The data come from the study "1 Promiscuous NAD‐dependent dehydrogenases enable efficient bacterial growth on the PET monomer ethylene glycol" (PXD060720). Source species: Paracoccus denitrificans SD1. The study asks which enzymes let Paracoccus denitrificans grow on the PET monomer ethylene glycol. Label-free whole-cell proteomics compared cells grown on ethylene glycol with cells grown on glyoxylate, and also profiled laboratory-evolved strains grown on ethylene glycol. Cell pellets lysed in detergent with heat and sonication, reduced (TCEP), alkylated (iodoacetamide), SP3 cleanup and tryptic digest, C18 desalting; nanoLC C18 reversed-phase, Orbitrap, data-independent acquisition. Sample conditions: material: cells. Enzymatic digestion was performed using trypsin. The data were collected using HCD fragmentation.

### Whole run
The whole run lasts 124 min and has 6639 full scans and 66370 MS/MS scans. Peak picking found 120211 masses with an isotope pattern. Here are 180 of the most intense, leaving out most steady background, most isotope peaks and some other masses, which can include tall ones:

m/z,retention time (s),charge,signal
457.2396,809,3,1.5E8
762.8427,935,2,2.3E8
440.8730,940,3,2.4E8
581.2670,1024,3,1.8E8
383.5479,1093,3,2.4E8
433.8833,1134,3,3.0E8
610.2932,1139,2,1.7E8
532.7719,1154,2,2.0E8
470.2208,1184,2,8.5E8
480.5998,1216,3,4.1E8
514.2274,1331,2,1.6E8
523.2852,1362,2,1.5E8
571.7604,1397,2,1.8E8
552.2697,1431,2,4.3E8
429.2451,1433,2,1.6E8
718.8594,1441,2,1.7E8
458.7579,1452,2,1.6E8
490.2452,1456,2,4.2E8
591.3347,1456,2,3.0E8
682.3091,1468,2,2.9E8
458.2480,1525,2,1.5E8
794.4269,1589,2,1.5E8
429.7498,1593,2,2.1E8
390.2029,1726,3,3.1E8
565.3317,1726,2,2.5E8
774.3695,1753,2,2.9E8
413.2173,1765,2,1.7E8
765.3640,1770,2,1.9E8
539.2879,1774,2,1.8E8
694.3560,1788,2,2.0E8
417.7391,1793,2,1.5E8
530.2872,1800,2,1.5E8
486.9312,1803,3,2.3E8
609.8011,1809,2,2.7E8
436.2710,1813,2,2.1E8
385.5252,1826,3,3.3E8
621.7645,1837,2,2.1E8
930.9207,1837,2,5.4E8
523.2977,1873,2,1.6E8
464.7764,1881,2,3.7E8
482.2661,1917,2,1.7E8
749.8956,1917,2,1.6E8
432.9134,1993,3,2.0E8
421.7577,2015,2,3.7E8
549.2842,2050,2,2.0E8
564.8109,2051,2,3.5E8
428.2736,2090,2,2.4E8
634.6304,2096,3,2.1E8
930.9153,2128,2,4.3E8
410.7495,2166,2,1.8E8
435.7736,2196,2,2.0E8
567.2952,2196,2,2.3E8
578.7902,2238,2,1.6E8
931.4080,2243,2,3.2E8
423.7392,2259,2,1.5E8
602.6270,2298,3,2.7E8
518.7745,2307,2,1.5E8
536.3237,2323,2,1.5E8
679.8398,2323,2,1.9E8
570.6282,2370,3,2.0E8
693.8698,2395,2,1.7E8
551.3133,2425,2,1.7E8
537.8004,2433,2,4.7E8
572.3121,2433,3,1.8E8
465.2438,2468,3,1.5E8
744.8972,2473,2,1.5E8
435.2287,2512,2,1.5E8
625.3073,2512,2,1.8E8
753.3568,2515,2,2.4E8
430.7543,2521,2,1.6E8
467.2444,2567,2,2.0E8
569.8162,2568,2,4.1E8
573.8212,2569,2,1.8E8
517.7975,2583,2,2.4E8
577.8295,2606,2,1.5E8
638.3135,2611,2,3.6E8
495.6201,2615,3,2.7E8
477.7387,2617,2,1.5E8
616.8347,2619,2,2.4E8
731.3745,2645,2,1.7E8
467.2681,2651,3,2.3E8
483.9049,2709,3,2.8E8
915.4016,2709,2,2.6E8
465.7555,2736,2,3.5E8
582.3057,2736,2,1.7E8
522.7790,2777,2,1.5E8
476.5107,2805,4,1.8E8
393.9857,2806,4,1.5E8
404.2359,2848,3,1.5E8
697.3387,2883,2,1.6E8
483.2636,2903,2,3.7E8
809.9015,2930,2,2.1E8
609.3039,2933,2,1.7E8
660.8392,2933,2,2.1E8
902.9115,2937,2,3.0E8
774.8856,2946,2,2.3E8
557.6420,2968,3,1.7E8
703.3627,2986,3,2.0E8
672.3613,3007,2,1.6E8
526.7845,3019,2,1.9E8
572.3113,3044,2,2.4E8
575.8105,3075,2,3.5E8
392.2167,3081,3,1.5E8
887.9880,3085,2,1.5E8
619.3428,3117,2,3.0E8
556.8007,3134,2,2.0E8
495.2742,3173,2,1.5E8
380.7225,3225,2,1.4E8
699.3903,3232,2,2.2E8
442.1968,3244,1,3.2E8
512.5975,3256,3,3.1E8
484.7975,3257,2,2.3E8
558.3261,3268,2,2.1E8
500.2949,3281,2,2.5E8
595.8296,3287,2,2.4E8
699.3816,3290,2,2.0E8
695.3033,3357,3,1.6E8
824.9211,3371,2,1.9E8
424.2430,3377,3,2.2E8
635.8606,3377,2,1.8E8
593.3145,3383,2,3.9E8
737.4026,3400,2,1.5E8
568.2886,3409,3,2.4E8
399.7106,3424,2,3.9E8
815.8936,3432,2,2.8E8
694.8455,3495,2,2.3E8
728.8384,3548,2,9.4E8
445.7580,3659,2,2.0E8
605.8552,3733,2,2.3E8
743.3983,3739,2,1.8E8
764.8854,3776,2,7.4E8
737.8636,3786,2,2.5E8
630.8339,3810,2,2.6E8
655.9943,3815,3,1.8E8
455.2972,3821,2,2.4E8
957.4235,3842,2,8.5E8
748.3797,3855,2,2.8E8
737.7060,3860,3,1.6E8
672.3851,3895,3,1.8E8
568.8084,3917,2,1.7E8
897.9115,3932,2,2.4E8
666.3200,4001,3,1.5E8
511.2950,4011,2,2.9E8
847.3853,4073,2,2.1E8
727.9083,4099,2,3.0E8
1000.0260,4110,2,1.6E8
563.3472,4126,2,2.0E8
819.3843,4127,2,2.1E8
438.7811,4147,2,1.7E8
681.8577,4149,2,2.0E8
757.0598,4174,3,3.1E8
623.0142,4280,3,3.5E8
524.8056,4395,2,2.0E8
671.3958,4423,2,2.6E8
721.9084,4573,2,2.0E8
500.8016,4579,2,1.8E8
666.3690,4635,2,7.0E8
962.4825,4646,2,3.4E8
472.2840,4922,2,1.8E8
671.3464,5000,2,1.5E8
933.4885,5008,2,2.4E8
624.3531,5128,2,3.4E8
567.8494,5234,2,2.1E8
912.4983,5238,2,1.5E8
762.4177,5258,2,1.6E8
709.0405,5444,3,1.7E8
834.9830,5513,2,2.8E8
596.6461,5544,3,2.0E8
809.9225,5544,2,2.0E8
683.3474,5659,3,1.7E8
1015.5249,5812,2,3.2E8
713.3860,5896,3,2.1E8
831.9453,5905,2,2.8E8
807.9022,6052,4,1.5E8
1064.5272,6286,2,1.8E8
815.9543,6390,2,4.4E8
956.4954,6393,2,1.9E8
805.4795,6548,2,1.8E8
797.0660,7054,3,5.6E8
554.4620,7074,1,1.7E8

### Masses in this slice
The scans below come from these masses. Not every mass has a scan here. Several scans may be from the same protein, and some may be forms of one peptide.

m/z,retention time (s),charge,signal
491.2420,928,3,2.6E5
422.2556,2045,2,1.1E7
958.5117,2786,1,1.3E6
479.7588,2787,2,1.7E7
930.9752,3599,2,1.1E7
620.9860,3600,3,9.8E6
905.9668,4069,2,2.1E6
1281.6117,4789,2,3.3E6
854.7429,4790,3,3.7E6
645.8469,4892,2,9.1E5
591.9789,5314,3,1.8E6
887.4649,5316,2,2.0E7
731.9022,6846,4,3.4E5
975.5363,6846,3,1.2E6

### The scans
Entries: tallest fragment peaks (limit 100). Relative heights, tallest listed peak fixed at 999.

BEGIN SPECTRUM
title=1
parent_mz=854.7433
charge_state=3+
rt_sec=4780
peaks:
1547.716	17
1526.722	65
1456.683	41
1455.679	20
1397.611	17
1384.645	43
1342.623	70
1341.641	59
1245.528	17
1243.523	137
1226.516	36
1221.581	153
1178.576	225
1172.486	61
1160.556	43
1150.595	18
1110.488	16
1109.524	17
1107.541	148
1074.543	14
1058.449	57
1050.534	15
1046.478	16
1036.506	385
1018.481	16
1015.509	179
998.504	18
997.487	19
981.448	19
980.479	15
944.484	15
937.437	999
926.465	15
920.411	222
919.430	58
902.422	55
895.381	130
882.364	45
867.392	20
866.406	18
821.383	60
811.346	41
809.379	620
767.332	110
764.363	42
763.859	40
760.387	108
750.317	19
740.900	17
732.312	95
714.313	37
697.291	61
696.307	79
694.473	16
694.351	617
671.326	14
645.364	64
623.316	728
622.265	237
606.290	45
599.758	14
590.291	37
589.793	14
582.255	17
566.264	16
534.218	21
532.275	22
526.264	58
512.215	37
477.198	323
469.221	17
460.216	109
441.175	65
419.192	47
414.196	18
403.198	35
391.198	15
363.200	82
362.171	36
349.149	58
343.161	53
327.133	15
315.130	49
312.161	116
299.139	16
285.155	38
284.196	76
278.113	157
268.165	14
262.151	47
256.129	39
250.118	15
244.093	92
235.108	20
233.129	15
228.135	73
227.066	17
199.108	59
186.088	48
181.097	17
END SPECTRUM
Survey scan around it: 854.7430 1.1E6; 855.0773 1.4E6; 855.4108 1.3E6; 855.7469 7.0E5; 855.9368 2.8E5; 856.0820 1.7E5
Best match: LGIPTYDPSAYYNAVQDAPYTSR
Conf.: 99%
From: Type I secretion outer membrane protein, TolC family (Pden_2727, A1B5L7)
Marked peaks: 262.151 (y2), 363.200 (y3), 526.264 (y4), 623.316 (y5), 312.161 (y5²⁺), 694.351 (y6), 809.379 (y7), 937.437 (y8), 469.221 (y8²⁺), 1036.506 (y9), 1107.541 (y10), 1221.581 (y11), 1384.645 (y12), 1547.716 (y13), 284.196 (b3), 645.364 (b6), 760.387 (b7), 944.484 (b9), 1015.509 (b10), 1178.576 (b11), 1341.641 (b12), 1455.679 (b13), 1526.722 (b14), 606.290 (y5-NH3), 919.430 (y8-H2O), 920.411 (y8-NH3), 460.216 (y8-H2O²⁺), 1018.481 (y9-H2O), 926.465 (b9-H2O), 997.487 (b10-H2O), 1160.556 (b11-H2O), 181.097 (int. PT-H2O), 186.088 (int. NA), 199.108 (int. PT), 228.135 (int. VQ), 235.108 (int. AY), 244.093 (int. QD), 250.118 (int. YN-CO), 256.129 (int. PSA), 268.165 (int. GIP), 278.113 (int. YN), 285.155 (int. NAV), 299.139 (int. YY-CO), 315.130 (int. QDA), 327.133 (int. YY), 343.161 (int. VQD), 349.149 (int. YNA), 362.171 (int. PTY), 414.196 (int. AVQD), 419.192 (int. PSAY), 441.175 (int. YYN), 477.198 (int. PTYD), 512.215 (int. AYYN), 582.255 (int. PSAYY)

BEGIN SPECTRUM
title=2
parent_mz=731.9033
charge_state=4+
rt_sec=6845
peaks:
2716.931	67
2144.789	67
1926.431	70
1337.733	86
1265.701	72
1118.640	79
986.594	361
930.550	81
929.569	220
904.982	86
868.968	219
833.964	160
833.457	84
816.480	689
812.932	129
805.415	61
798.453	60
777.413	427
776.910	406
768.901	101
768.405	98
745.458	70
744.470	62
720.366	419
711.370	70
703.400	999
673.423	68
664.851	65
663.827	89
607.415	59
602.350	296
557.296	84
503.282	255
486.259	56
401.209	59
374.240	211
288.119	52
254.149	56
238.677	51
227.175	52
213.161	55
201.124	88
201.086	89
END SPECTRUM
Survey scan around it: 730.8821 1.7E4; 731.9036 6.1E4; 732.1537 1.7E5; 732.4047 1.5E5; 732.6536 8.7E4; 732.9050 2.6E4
Best match: ISAEANLQLAHYQLLAAMGLLTVENLK
Conf.: 99%
From: Type I secretion outer membrane protein, TolC family (Pden_2727, A1B5L7)
Marked peaks: 374.240 (y3), 503.282 (y4), 602.350 (y5), 703.400 (y6), 816.480 (y7), 929.569 (y8), 986.594 (y9), 201.124 (b2), 401.209 (b4), 720.366 (b13²⁺), 776.910 (b14²⁺), 833.457 (b15²⁺), 868.968 (b16²⁺), 486.259 (y4-NH3), 798.453 (y15-H2O²⁺), 254.149 (b3-H2O), 711.370 (b13-H2O²⁺), 768.405 (b14-NH3²⁺), 201.086 (int. AE), 227.175 (int. LL), 288.119 (int. SAE), 768.901 (b14-NH3²⁺ iso1), 777.413 (b14²⁺ iso1), 833.964 (b15²⁺ iso1)

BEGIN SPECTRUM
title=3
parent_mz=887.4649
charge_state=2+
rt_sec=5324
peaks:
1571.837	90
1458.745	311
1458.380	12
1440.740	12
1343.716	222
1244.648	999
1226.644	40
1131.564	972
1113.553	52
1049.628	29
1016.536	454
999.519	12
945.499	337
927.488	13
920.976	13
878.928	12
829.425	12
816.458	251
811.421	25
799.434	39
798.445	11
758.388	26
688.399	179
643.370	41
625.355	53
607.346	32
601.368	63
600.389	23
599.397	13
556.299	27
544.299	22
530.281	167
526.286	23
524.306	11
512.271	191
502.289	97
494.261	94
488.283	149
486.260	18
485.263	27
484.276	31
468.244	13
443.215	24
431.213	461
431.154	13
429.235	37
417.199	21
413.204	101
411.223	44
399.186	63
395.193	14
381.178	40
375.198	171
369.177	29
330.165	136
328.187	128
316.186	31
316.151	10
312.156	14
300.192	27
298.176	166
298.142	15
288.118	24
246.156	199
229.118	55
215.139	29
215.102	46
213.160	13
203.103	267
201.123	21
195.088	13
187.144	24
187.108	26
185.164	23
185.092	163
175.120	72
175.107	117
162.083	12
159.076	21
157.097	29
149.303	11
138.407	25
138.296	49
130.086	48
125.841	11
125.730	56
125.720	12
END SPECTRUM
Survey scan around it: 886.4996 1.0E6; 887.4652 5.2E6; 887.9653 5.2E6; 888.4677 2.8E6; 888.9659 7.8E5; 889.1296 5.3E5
Best match: TTLDVLDAEQSLLEAR
Conf.: 99%
From: Type I secretion outer membrane protein, TolC family (Pden_2727, A1B5L7)
Marked peaks: 175.120 (y1), 246.156 (y2), 375.198 (y3), 488.283 (y4), 601.368 (y5), 688.399 (y6), 816.458 (y7), 945.499 (y8), 1016.536 (y9), 1131.564 (y10), 1244.648 (y11), 1343.716 (y12), 1458.745 (y13), 1571.837 (y14), 203.103 (b2), 316.186 (b3), 431.213 (b4), 530.281 (b5), 643.370 (b6), 758.388 (b7), 829.425 (b8), 798.445 (y7-H2O), 799.434 (y7-NH3), 927.488 (y8-H2O), 999.519 (y9-NH3), 1113.553 (y10-H2O), 1226.644 (y11-H2O), 1440.740 (y13-H2O), 185.092 (b2-H2O), 298.176 (b3-H2O), 413.204 (b4-H2O), 512.271 (b5-H2O), 625.355 (b6-H2O), 811.421 (b8-H2O), 175.107 (a2), 502.289 (a5), 185.164 (int. VL-CO), 187.108 (int. DV-CO), 187.144 (int. TL-CO), 201.123 (int. SL), 213.160 (int. VL), 215.102 (int. DV), 215.139 (int. TL), 229.118 (int. LD), 312.156 (int. TLD-H2O), 328.187 (int. LDV), 330.165 (int. TLD), 429.235 (int. TLDV), 443.215 (int. DVLD)

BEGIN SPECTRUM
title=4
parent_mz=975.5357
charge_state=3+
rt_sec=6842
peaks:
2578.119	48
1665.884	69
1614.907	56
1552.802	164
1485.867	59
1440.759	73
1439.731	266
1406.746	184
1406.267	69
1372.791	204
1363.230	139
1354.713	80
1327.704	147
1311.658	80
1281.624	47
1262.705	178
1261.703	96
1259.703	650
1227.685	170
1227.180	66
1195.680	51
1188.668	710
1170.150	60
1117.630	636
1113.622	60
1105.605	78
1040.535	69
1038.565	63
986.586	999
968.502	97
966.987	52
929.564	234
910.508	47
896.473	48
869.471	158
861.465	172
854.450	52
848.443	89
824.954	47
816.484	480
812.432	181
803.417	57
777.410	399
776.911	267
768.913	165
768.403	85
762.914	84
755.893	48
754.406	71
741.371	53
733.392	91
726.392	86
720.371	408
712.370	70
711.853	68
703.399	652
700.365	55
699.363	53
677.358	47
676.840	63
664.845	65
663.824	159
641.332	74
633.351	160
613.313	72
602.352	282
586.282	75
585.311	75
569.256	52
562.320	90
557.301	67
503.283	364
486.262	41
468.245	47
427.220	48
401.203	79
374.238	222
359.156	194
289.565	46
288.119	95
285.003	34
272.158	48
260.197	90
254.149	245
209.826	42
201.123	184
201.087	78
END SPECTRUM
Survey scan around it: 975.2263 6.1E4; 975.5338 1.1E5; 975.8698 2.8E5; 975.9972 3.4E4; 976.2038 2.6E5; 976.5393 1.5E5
Same neutral mass as scan 2, at another charge and at about the same time. Shared peaks include that scan's b14²⁺, y3, y4, y5, y6, y7, y8 and y9.
Best match: ISAEANLQLAHYQLLAAMGLLTVENLK
Conf.: 99%
From: Type I secretion outer membrane protein, TolC family (Pden_2727, A1B5L7)
Marked peaks: 260.197 (y2), 374.238 (y3), 503.283 (y4), 602.352 (y5), 703.399 (y6), 816.484 (y7), 929.564 (y8), 986.586 (y9), 1117.630 (y10), 1188.668 (y11), 1259.703 (y12), 1372.791 (y13), 1485.867 (y14), 1113.622 (y20²⁺), 1170.150 (y21²⁺), 1227.180 (y22²⁺), 1262.705 (y23²⁺), 1406.267 (y26²⁺), 201.123 (b2), 272.158 (b3), 401.203 (b4), 586.282 (b6), 699.363 (b7), 1311.658 (b12), 1439.731 (b13), 720.371 (b13²⁺), 1552.802 (b14), 776.911 (b14²⁺), 1665.884 (b15), 486.262 (y4-NH3), 254.149 (b3-H2O), 569.256 (b6-NH3), 711.853 (b13-NH3²⁺), 768.403 (b14-NH3²⁺), 201.087 (int. AE), 288.119 (int. SAE), 359.156 (int. SAEA), 777.410 (b14²⁺ iso1), 1227.685 (y22²⁺ iso1)

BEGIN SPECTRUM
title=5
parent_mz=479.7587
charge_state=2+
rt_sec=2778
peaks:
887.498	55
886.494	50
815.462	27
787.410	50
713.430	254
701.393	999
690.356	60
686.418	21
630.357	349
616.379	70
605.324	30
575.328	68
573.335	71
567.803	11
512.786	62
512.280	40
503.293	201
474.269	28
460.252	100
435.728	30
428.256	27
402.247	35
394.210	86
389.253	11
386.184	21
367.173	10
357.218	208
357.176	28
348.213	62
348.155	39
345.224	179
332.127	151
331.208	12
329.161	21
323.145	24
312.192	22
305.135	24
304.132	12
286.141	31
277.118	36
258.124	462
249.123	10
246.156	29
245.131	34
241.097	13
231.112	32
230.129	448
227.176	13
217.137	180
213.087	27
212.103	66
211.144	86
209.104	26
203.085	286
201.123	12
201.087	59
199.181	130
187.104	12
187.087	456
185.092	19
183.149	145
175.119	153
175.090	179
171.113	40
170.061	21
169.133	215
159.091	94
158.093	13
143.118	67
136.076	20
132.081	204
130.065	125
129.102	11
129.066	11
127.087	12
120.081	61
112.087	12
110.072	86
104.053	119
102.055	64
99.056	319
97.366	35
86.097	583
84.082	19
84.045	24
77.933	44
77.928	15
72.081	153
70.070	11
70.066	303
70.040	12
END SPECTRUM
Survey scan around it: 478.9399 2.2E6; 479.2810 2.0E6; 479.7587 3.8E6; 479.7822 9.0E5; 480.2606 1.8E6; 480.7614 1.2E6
Best match: AWAGIDVAR
Conf.: 99%
From: Type I secretion outer membrane protein, TolC family (Pden_2727, A1B5L7)
Marked peaks: 175.119 (y1), 246.156 (y2), 345.224 (y3), 460.252 (y4), 573.335 (y5), 630.357 (y6), 701.393 (y7), 258.124 (b2), 329.161 (b3), 386.184 (b4), 158.093 (y1-NH3), 435.728 (y8-NH3²⁺), 230.129 (a2), 129.066 (int. AG), 143.118 (int. GI-CO), 171.113 (int. GI), 286.141 (int. GID), 357.176 (int. AGID), 72.081 (immonium V), 86.097 (immonium L/I), 112.087 (immonium R-NH3), 159.091 (immonium W)
Probably co-isolated: LMPLTAGVR [z=2] - 245.131 (b2), 331.208 (y3), 402.247 (y4), 503.293 (y5), 616.379 (y6), 713.430 (y7)

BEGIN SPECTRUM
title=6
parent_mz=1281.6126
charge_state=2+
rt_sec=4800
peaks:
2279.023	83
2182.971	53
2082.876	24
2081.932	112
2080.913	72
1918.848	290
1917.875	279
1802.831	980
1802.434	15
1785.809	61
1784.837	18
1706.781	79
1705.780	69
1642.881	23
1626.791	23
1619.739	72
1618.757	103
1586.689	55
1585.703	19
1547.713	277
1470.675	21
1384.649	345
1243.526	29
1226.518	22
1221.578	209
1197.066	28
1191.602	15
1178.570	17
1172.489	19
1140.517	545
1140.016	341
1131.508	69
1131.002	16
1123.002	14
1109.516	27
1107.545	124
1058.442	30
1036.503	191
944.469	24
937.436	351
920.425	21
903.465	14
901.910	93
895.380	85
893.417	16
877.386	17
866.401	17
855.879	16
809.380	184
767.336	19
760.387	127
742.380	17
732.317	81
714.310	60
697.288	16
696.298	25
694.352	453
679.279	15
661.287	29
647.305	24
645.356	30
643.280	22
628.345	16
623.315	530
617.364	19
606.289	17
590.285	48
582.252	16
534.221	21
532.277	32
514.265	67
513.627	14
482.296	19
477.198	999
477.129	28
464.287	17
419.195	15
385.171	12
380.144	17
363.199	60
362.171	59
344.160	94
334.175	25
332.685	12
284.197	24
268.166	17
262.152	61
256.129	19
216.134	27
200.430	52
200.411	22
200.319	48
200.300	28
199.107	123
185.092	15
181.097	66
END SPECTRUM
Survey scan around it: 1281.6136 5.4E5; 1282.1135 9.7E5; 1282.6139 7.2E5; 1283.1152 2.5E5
Same neutral mass as scan 1, in a different charge state and at about the same time. Recurring here: scan 1's y6, y7, y8, y9, y10, y11, y12 and y13.
Best match: LGIPTYDPSAYYNAVQDAPYTSR
Conf.: 99%
From: Type I secretion outer membrane protein, TolC family (Pden_2727, A1B5L7)
Marked peaks: 262.152 (y2), 363.199 (y3), 623.315 (y5), 694.352 (y6), 809.380 (y7), 937.436 (y8), 1036.503 (y9), 1107.545 (y10), 1221.578 (y11), 1384.649 (y12), 1547.713 (y13), 1618.757 (y14), 1705.780 (y15), 1802.831 (y16), 1917.875 (y17), 2080.913 (y18), 2279.023 (y20), 1140.016 (y20²⁺), 284.197 (b3), 482.296 (b5), 645.356 (b6), 760.387 (b7), 944.469 (b9), 1178.570 (b11), 606.289 (y5-NH3), 1784.837 (y16-H2O), 1785.809 (y16-NH3), 1131.002 (y20-H2O²⁺), 1131.508 (y20-NH3²⁺), 464.287 (b5-H2O), 742.380 (b7-H2O), 617.364 (a6), 181.097 (int. PT-H2O), 185.092 (int. PS), 199.107 (int. PT), 256.129 (int. PSA), 268.166 (int. GIP), 344.160 (int. PTY-H2O), 362.171 (int. PTY), 380.144 (int. TYD), 419.195 (int. PSAY), 477.198 (int. PTYD), 582.252 (int. PSAYY), 661.287 (int. PTYDPS), 696.298 (int. PSAYYN), 1140.517 (y20²⁺ iso1), 1706.781 (y15 iso1), 2081.932 (y18 iso1)

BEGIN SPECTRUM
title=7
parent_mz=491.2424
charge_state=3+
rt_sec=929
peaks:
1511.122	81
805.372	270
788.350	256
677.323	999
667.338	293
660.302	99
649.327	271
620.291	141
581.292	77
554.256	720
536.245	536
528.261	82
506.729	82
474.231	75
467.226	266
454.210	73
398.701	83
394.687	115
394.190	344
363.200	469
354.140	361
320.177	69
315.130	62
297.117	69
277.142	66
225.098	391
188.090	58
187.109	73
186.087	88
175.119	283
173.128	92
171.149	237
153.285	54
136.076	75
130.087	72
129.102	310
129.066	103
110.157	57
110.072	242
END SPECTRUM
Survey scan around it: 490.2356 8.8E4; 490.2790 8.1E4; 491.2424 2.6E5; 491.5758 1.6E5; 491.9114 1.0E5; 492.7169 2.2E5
Best match: SHELSIQGQESTR
Conf.: 99%
From: Type I secretion outer membrane protein, TolC family (Pden_2727, A1B5L7)
Marked peaks: 175.119 (y1), 363.200 (y3), 620.291 (y5), 677.323 (y6), 805.372 (y7), 225.098 (b2), 354.140 (b3), 467.226 (b4), 554.256 (b5), 667.338 (b6), 474.231 (y4-H2O), 660.302 (y6-NH3), 788.350 (y7-NH3), 394.190 (y7-H2O²⁺), 394.687 (y7-NH3²⁺), 536.245 (b5-H2O), 649.327 (b6-H2O), 186.087 (int. QG), 297.117 (int. GQE-H2O), 315.130 (int. GQE), 110.072 (immonium H)

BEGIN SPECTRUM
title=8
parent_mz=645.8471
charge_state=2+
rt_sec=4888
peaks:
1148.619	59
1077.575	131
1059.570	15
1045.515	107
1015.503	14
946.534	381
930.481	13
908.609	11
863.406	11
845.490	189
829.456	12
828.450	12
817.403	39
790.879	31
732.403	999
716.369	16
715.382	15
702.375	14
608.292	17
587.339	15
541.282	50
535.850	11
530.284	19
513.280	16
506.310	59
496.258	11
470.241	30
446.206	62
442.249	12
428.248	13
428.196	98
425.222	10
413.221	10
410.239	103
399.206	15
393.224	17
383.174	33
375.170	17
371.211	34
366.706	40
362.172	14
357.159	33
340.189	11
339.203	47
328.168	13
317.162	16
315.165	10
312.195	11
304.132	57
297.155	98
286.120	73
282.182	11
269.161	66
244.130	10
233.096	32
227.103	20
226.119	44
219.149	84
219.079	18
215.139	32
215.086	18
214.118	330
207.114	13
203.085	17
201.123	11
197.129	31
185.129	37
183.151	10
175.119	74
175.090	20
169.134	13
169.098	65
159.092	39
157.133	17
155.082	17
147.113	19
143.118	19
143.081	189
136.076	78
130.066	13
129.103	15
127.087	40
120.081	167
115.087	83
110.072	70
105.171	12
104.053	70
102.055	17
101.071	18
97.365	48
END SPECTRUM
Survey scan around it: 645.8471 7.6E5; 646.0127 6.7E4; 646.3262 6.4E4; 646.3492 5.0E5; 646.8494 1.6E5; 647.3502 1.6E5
Best match: AAAMTIPEIFAR
Conf.: 99%
From: Shikimate kinase (aroK, A1B1J3)
Marked peaks: 175.119 (y1), 393.224 (y3), 506.310 (y4), 732.403 (y6), 366.706 (y6²⁺), 845.490 (y7), 946.534 (y8), 1077.575 (y9), 1148.619 (y10), 143.081 (b2), 214.118 (b3), 446.206 (b5), 715.382 (y6-NH3), 1059.570 (y9-H2O), 530.284 (y9-H2O²⁺), 428.196 (b5-H2O), 541.282 (b6-H2O), 115.087 (a2), 175.090 (int. AM-CO), 197.129 (int. TI-H2O), 203.085 (int. AM), 215.086 (int. MT-H2O), 215.139 (int. TI), 227.103 (int. PE), 233.096 (int. MT), 286.120 (int. AMT-H2O), 304.132 (int. AMT), 340.189 (int. IPE), 375.170 (int. AAMT), 102.055 (immonium E), 104.053 (immonium M), 120.081 (immonium F)

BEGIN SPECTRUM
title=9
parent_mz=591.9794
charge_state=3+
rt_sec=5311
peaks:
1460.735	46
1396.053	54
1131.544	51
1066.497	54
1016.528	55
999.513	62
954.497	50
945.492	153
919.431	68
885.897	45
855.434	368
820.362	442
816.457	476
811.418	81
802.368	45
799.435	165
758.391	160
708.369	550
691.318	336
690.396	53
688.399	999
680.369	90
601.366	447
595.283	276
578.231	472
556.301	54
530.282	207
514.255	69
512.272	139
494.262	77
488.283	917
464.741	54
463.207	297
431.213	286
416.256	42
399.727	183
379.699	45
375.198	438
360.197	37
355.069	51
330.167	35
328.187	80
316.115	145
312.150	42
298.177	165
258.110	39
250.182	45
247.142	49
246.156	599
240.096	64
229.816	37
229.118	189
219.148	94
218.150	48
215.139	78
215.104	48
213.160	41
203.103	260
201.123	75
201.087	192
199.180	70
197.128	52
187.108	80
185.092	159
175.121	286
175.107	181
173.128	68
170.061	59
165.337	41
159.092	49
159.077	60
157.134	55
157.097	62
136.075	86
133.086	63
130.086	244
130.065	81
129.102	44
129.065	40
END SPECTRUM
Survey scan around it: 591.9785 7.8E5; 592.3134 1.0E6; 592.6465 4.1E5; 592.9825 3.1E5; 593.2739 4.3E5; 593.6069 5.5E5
Same neutral mass as scan 3, at another charge and at about the same time. Shared peaks include that scan's y2, y3, y4, y5, y6, y7, y8 and y9.
Best match: TTLDVLDAEQSLLEAR
Conf.: 99%
From: Type I secretion outer membrane protein, TolC family (Pden_2727, A1B5L7)
Marked peaks: 175.121 (y1), 246.156 (y2), 375.198 (y3), 488.283 (y4), 601.366 (y5), 688.399 (y6), 816.457 (y7), 945.492 (y8), 1016.528 (y9), 203.103 (b2), 431.213 (b4), 530.282 (b5), 758.391 (b7), 799.435 (y7-NH3), 399.727 (y7-H2O²⁺), 464.741 (y8-NH3²⁺), 999.513 (y9-NH3), 185.092 (b2-H2O), 298.177 (b3-H2O), 512.272 (b5-H2O), 811.418 (b8-H2O), 175.107 (a2), 173.128 (int. SL-CO), 187.108 (int. DV-CO), 197.128 (int. TL-H2O), 201.087 (int. AE), 201.123 (int. SL), 213.160 (int. VL), 215.104 (int. DV), 215.139 (int. TL), 229.118 (int. LD), 240.096 (int. EQ-H2O), 258.110 (int. EQ), 316.115 (int. DAE), 328.187 (int. LDV), 330.167 (int. TLD)

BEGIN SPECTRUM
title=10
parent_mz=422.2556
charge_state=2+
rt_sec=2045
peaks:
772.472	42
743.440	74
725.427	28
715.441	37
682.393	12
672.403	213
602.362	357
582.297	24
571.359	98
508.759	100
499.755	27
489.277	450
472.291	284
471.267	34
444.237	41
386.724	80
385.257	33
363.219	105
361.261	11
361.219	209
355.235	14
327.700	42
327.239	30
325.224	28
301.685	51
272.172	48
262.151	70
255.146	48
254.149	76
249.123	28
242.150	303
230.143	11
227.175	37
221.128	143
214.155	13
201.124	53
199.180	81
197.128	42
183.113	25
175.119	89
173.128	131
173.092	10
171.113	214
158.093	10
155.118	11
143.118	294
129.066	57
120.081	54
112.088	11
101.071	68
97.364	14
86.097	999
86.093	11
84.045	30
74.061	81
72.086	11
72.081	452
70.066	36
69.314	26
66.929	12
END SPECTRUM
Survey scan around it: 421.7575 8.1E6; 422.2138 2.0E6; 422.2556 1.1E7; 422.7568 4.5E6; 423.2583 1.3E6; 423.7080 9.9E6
Best match: AGLLQVSR
Conf.: 99%
From: Type I secretion outer membrane protein, TolC family (Pden_2727, A1B5L7)
Marked peaks: 175.119 (y1), 262.151 (y2), 361.219 (y3), 489.277 (y4), 602.362 (y5), 301.685 (y5²⁺), 715.441 (y6), 772.472 (y7), 129.066 (b2), 242.150 (b3), 355.235 (b4), 158.093 (y1-NH3), 471.267 (y4-H2O), 101.071 (a2), 214.155 (a3), 327.239 (a4), 143.118 (int. GL-CO), 171.113 (int. GL), 199.180 (int. LL-CO), 227.175 (int. LL), 72.081 (immonium V), 84.045 (immonium Q-NH3), 86.097 (immonium L/I), 112.088 (immonium R-NH3)

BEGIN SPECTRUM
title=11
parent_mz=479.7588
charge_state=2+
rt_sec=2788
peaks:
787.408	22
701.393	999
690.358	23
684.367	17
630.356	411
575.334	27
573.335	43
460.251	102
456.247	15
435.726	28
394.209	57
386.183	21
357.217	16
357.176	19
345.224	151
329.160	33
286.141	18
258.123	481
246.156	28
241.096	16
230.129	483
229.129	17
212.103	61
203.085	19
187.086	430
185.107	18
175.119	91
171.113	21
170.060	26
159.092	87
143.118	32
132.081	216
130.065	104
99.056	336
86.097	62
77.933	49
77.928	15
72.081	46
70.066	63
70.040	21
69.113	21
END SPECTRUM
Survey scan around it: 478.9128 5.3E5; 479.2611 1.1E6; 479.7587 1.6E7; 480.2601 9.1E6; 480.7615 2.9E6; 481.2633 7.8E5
Same precursor as scan 5 and at about the same time. Shared peaks include scan 5's b4, y1, y2, y3, y4, y5, y6 and y7.
Best match: AWAGIDVAR
Conf.: 99%
From: Type I secretion outer membrane protein, TolC family (Pden_2727, A1B5L7)
Marked peaks: 175.119 (y1), 246.156 (y2), 345.224 (y3), 460.251 (y4), 573.335 (y5), 630.356 (y6), 701.393 (y7), 258.123 (b2), 329.160 (b3), 386.183 (b4), 229.129 (y2-NH3), 684.367 (y7-NH3), 435.726 (y8-NH3²⁺), 230.129 (a2), 143.118 (int. GI-CO), 171.113 (int. GI), 286.141 (int. GID), 357.176 (int. AGID), 72.081 (immonium V), 86.097 (immonium L/I), 159.092 (immonium W)

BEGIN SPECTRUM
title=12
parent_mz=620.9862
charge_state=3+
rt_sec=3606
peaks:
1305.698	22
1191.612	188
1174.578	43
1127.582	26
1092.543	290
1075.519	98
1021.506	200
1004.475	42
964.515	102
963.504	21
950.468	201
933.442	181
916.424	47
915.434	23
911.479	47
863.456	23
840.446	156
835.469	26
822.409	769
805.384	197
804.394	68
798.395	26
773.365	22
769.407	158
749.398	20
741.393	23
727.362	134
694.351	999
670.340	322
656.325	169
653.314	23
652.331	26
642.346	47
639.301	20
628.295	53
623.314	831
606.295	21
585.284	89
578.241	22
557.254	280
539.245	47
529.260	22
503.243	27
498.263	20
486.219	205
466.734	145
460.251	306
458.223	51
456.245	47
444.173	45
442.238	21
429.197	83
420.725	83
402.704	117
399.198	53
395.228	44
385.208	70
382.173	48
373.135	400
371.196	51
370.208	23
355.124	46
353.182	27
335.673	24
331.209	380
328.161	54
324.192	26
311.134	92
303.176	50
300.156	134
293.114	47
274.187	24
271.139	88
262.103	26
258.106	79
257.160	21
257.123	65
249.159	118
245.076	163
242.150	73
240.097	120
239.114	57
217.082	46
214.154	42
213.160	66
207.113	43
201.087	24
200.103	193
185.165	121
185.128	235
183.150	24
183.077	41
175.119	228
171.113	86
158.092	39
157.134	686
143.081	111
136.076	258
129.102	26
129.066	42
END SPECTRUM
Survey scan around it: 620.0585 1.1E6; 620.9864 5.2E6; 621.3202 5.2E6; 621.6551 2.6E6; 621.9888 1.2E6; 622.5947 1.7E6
Best match: AIDEQIVAAQQAYEGVR
Conf.: 99%
From: Type I secretion outer membrane protein, TolC family (Pden_2727, A1B5L7)
Marked peaks: 175.119 (y1), 274.187 (y2), 331.209 (y3), 460.251 (y4), 623.314 (y5), 694.351 (y6), 822.409 (y7), 950.468 (y8), 1021.506 (y9), 1092.543 (y10), 1191.612 (y11), 185.128 (b2), 300.156 (b3), 429.197 (b4), 557.254 (b5), 670.340 (b6), 769.407 (b7), 840.446 (b8), 911.479 (b9), 158.092 (y1-NH3), 257.160 (y2-NH3), 442.238 (y4-H2O), 804.394 (y7-H2O), 805.384 (y7-NH3), 402.704 (y7-H2O²⁺), 933.442 (y8-NH3), 466.734 (y8-H2O²⁺), 1004.475 (y9-NH3), 1075.519 (y10-NH3), 1174.578 (y11-NH3), 539.245 (b5-H2O), 652.331 (b6-H2O), 653.314 (b6-NH3), 157.134 (a2), 529.260 (a5), 642.346 (a6), 143.081 (int. AA), 171.113 (int. VA), 185.165 (int. IV-CO), 200.103 (int. AQ), 213.160 (int. IV), 214.154 (int. QI-CO), 217.082 (int. DE-CO), 240.097 (int. EQ-H2O), 242.150 (int. QI), 245.076 (int. DE), 257.123 (int. QQ), 258.106 (int. EQ), 271.139 (int. AAQ), 293.114 (int. YE), 328.161 (int. AQQ), 355.124 (int. DEQ-H2O), 370.208 (int. VAAQ), 373.135 (int. DEQ), 399.198 (int. AAQQ), 486.219 (int. IDEQ), 136.076 (immonium Y)

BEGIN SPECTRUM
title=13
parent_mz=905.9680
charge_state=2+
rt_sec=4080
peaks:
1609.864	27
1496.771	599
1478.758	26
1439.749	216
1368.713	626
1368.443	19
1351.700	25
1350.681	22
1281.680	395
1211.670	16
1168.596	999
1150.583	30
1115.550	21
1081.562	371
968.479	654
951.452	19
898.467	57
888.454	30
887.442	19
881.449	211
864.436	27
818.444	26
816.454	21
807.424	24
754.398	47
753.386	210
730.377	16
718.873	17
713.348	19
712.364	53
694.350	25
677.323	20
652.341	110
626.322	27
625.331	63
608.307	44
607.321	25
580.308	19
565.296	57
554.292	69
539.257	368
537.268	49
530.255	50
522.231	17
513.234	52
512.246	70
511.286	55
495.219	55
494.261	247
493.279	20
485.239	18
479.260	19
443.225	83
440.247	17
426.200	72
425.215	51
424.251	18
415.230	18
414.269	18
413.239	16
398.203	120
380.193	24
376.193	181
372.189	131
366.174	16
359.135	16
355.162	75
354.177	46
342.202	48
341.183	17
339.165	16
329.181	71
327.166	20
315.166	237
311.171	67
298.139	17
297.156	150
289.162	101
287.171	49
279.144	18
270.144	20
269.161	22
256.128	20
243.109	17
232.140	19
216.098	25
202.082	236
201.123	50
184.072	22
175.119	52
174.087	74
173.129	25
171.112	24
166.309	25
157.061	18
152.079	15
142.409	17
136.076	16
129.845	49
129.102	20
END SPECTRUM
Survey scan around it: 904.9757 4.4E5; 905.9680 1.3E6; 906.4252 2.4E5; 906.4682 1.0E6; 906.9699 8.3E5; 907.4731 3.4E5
Best match: NSLGASLSLSQTIYSGGR
Conf.: 99%
From: Type I secretion outer membrane protein, TolC family (Pden_2727, A1B5L7)
Marked peaks: 175.119 (y1), 232.140 (y2), 289.162 (y3), 376.193 (y4), 539.257 (y5), 652.341 (y6), 753.386 (y7), 881.449 (y8), 968.479 (y9), 1081.562 (y10), 1168.596 (y11), 1281.680 (y12), 1368.713 (y13), 1439.749 (y14), 1496.771 (y15), 1609.864 (y16), 202.082 (b2), 315.166 (b3), 372.189 (b4), 443.225 (b5), 530.255 (b6), 730.377 (b8), 522.231 (y5-NH3), 951.452 (y9-NH3), 1150.583 (y11-H2O), 1478.758 (y15-H2O), 184.072 (b2-H2O), 297.156 (b3-H2O), 298.139 (b3-NH3), 354.177 (b4-H2O), 355.162 (b4-NH3), 425.215 (b5-H2O), 426.200 (b5-NH3), 512.246 (b6-H2O), 513.234 (b6-NH3), 625.331 (b7-H2O), 712.364 (b8-H2O), 713.348 (b8-NH3), 174.087 (a2), 287.171 (a3), 415.230 (a5), 171.112 (int. LG), 173.129 (int. SL-CO), 201.123 (int. SL), 216.098 (int. SQ), 311.171 (int. LSQ-H2O), 329.181 (int. LSQ), 136.076 (immonium Y)

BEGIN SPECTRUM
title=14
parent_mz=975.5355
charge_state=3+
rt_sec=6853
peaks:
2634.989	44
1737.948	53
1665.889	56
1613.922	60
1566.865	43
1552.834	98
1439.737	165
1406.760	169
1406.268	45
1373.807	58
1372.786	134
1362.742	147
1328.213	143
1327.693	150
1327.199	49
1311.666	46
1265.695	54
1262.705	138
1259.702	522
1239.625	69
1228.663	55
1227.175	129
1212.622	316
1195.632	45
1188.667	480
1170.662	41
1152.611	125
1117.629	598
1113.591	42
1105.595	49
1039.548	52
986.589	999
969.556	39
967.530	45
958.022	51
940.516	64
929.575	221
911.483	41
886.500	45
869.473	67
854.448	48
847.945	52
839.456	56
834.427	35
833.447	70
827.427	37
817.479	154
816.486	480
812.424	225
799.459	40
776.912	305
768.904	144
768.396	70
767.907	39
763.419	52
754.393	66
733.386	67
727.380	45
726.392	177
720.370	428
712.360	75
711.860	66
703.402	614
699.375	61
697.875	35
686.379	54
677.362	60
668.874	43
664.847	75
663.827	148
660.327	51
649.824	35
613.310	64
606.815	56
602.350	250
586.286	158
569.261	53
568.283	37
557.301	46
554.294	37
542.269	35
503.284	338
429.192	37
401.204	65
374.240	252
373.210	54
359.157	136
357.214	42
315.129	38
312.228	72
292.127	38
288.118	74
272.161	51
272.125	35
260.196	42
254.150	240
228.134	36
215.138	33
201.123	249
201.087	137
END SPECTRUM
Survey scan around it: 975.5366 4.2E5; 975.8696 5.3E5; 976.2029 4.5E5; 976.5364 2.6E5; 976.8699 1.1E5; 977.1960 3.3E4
Same neutral mass as scan 2, in a different charge state and at about the same time. The peaks in common include scan 2's b15²⁺, y3, y4, y5, y6, y7, y8 and y9.
Best match: ISAEANLQLAHYQLLAAMGLLTVENLK
Conf.: 99%
From: Type I secretion outer membrane protein, TolC family (Pden_2727, A1B5L7)
Marked peaks: 260.196 (y2), 374.240 (y3), 503.284 (y4), 602.350 (y5), 703.402 (y6), 816.486 (y7), 929.575 (y8), 986.589 (y9), 1117.629 (y10), 1188.667 (y11), 1259.702 (y12), 1372.786 (y13), 1613.922 (y15), 1227.175 (y22²⁺), 1262.705 (y23²⁺), 1327.199 (y24²⁺), 1362.742 (y25²⁺), 1406.268 (y26²⁺), 201.123 (b2), 272.161 (b3), 401.204 (b4), 586.286 (b6), 699.375 (b7), 827.427 (b8), 940.516 (b9), 1311.666 (b12), 1439.737 (b13), 720.370 (b13²⁺), 1552.834 (b14), 776.912 (b14²⁺), 1665.889 (b15), 833.447 (b15²⁺), 357.214 (y3-NH3), 686.379 (y6-NH3), 799.459 (y7-NH3), 969.556 (y9-NH3), 1170.662 (y11-H2O), 254.150 (b3-H2O), 568.283 (b6-H2O), 569.261 (b6-NH3), 711.860 (b13-NH3²⁺), 767.907 (b14-H2O²⁺), 768.396 (b14-NH3²⁺), 373.210 (a4), 201.087 (int. AE), 215.138 (int. LT), 228.134 (int. NL), 272.125 (int. AEA), 288.118 (int. SAE), 292.127 (int. YQ), 315.129 (int. EAN), 359.157 (int. SAEA), 429.192 (int. HYQ), 542.269 (int. HYQL), 712.360 (b13-NH3²⁺ iso1), 1327.693 (y24²⁺ iso1)

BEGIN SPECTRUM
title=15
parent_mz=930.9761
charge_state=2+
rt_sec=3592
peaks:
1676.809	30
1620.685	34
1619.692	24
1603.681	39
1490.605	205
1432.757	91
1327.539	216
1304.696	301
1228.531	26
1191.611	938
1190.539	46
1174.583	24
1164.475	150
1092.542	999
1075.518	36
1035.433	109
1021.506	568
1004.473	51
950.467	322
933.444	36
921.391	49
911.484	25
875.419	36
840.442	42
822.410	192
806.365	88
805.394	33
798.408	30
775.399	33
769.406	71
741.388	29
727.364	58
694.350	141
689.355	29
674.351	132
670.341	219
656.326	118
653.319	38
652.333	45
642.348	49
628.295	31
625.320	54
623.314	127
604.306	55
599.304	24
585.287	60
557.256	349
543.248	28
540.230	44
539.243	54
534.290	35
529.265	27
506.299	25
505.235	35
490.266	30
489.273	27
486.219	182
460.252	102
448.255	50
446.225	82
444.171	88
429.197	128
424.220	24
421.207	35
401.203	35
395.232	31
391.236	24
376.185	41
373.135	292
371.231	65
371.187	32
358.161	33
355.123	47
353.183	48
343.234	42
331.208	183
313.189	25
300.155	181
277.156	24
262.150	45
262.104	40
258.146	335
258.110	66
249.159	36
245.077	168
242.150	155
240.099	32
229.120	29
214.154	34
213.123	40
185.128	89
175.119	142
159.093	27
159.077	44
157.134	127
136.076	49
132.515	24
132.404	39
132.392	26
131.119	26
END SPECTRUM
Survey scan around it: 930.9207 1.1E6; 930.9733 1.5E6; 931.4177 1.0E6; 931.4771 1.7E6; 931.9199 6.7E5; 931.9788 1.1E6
The same neutral mass as scan 12, in a different charge state and at about the same time. The peaks in common include scan 12's y4, y5, y6, y7, y8, y9, y10 and y11.
Best match: AIDEQIVAAQQAYEGVR
Conf.: 99%
From: Type I secretion outer membrane protein, TolC family (Pden_2727, A1B5L7)
Marked peaks: 175.119 (y1), 331.208 (y3), 460.252 (y4), 623.314 (y5), 694.350 (y6), 822.410 (y7), 950.467 (y8), 1021.506 (y9), 1092.542 (y10), 1191.611 (y11), 1304.696 (y12), 1432.757 (y13), 1676.809 (y15), 185.128 (b2), 300.155 (b3), 429.197 (b4), 557.256 (b5), 670.341 (b6), 769.406 (b7), 840.442 (b8), 911.484 (b9), 933.444 (y8-NH3), 1004.473 (y9-NH3), 1075.518 (y10-NH3), 1174.583 (y11-NH3), 539.243 (b5-H2O), 540.230 (b5-NH3), 652.333 (b6-H2O), 653.319 (b6-NH3), 157.134 (a2), 401.203 (a4), 529.265 (a5), 642.348 (a6), 214.154 (int. QI-CO), 229.120 (int. ID), 240.099 (int. EQ-H2O), 242.150 (int. QI), 245.077 (int. DE), 258.110 (int. EQ), 355.123 (int. DEQ-H2O), 358.161 (int. IDE), 373.135 (int. DEQ), 486.219 (int. IDEQ), 136.076 (immonium Y)
Probably co-isolated: TGVIYYENDSDVNESR [z=2] - 159.077 (b2), 258.146 (b3), 262.150 (y2), 371.231 (b4), 505.235 (y4), 534.290 (b5), 604.306 (y5), 806.365 (y7), 921.391 (y8), 1035.433 (y9), 1164.475 (y10), 1327.539 (y11), 1490.605 (y12), 1603.681 (y13)

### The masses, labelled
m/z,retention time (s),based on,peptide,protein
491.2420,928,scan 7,SHELSIQGQESTR,"Type I secretion outer membrane protein, TolC family (A1B5L7)"
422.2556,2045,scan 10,AGLLQVSR,"Type I secretion outer membrane protein, TolC family (A1B5L7)"
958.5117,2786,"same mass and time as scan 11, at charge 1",AWAGIDVAR,"Type I secretion outer membrane protein, TolC family (A1B5L7)"
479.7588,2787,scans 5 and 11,AWAGIDVAR,"Type I secretion outer membrane protein, TolC family (A1B5L7)"
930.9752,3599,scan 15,AIDEQIVAAQQAYEGVR,"Type I secretion outer membrane protein, TolC family (A1B5L7)"
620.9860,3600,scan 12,AIDEQIVAAQQAYEGVR,"Type I secretion outer membrane protein, TolC family (A1B5L7)"
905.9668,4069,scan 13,NSLGASLSLSQTIYSGGR,"Type I secretion outer membrane protein, TolC family (A1B5L7)"
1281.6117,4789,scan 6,LGIPTYDPSAYYNAVQDAPYTSR,"Type I secretion outer membrane protein, TolC family (A1B5L7)"
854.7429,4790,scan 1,LGIPTYDPSAYYNAVQDAPYTSR,"Type I secretion outer membrane protein, TolC family (A1B5L7)"
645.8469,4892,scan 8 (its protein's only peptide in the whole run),AAAMTIPEIFAR,aroK (rests on one peptide)
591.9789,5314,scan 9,TTLDVLDAEQSLLEAR,"Type I secretion outer membrane protein, TolC family (A1B5L7)"
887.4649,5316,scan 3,TTLDVLDAEQSLLEAR,"Type I secretion outer membrane protein, TolC family (A1B5L7)"
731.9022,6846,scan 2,ISAEANLQLAHYQLLAAMGLLTVENLK,"Type I secretion outer membrane protein, TolC family (A1B5L7)"
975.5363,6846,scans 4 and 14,ISAEANLQLAHYQLLAAMGLLTVENLK,"Type I secretion outer membrane protein, TolC family (A1B5L7)"

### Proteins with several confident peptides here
- Scans 1, 2, 3, 4, 5, 6, 7, 9, 10, 11, 12, 13, 14 and 15: 8 peptides of Type I secretion outer membrane protein, TolC family (Pden_2727, A1B5L7). These scans cover residues 280-310, 327-334, 343-351, 356-372, 381-396 and 400-449 of its 464 residues.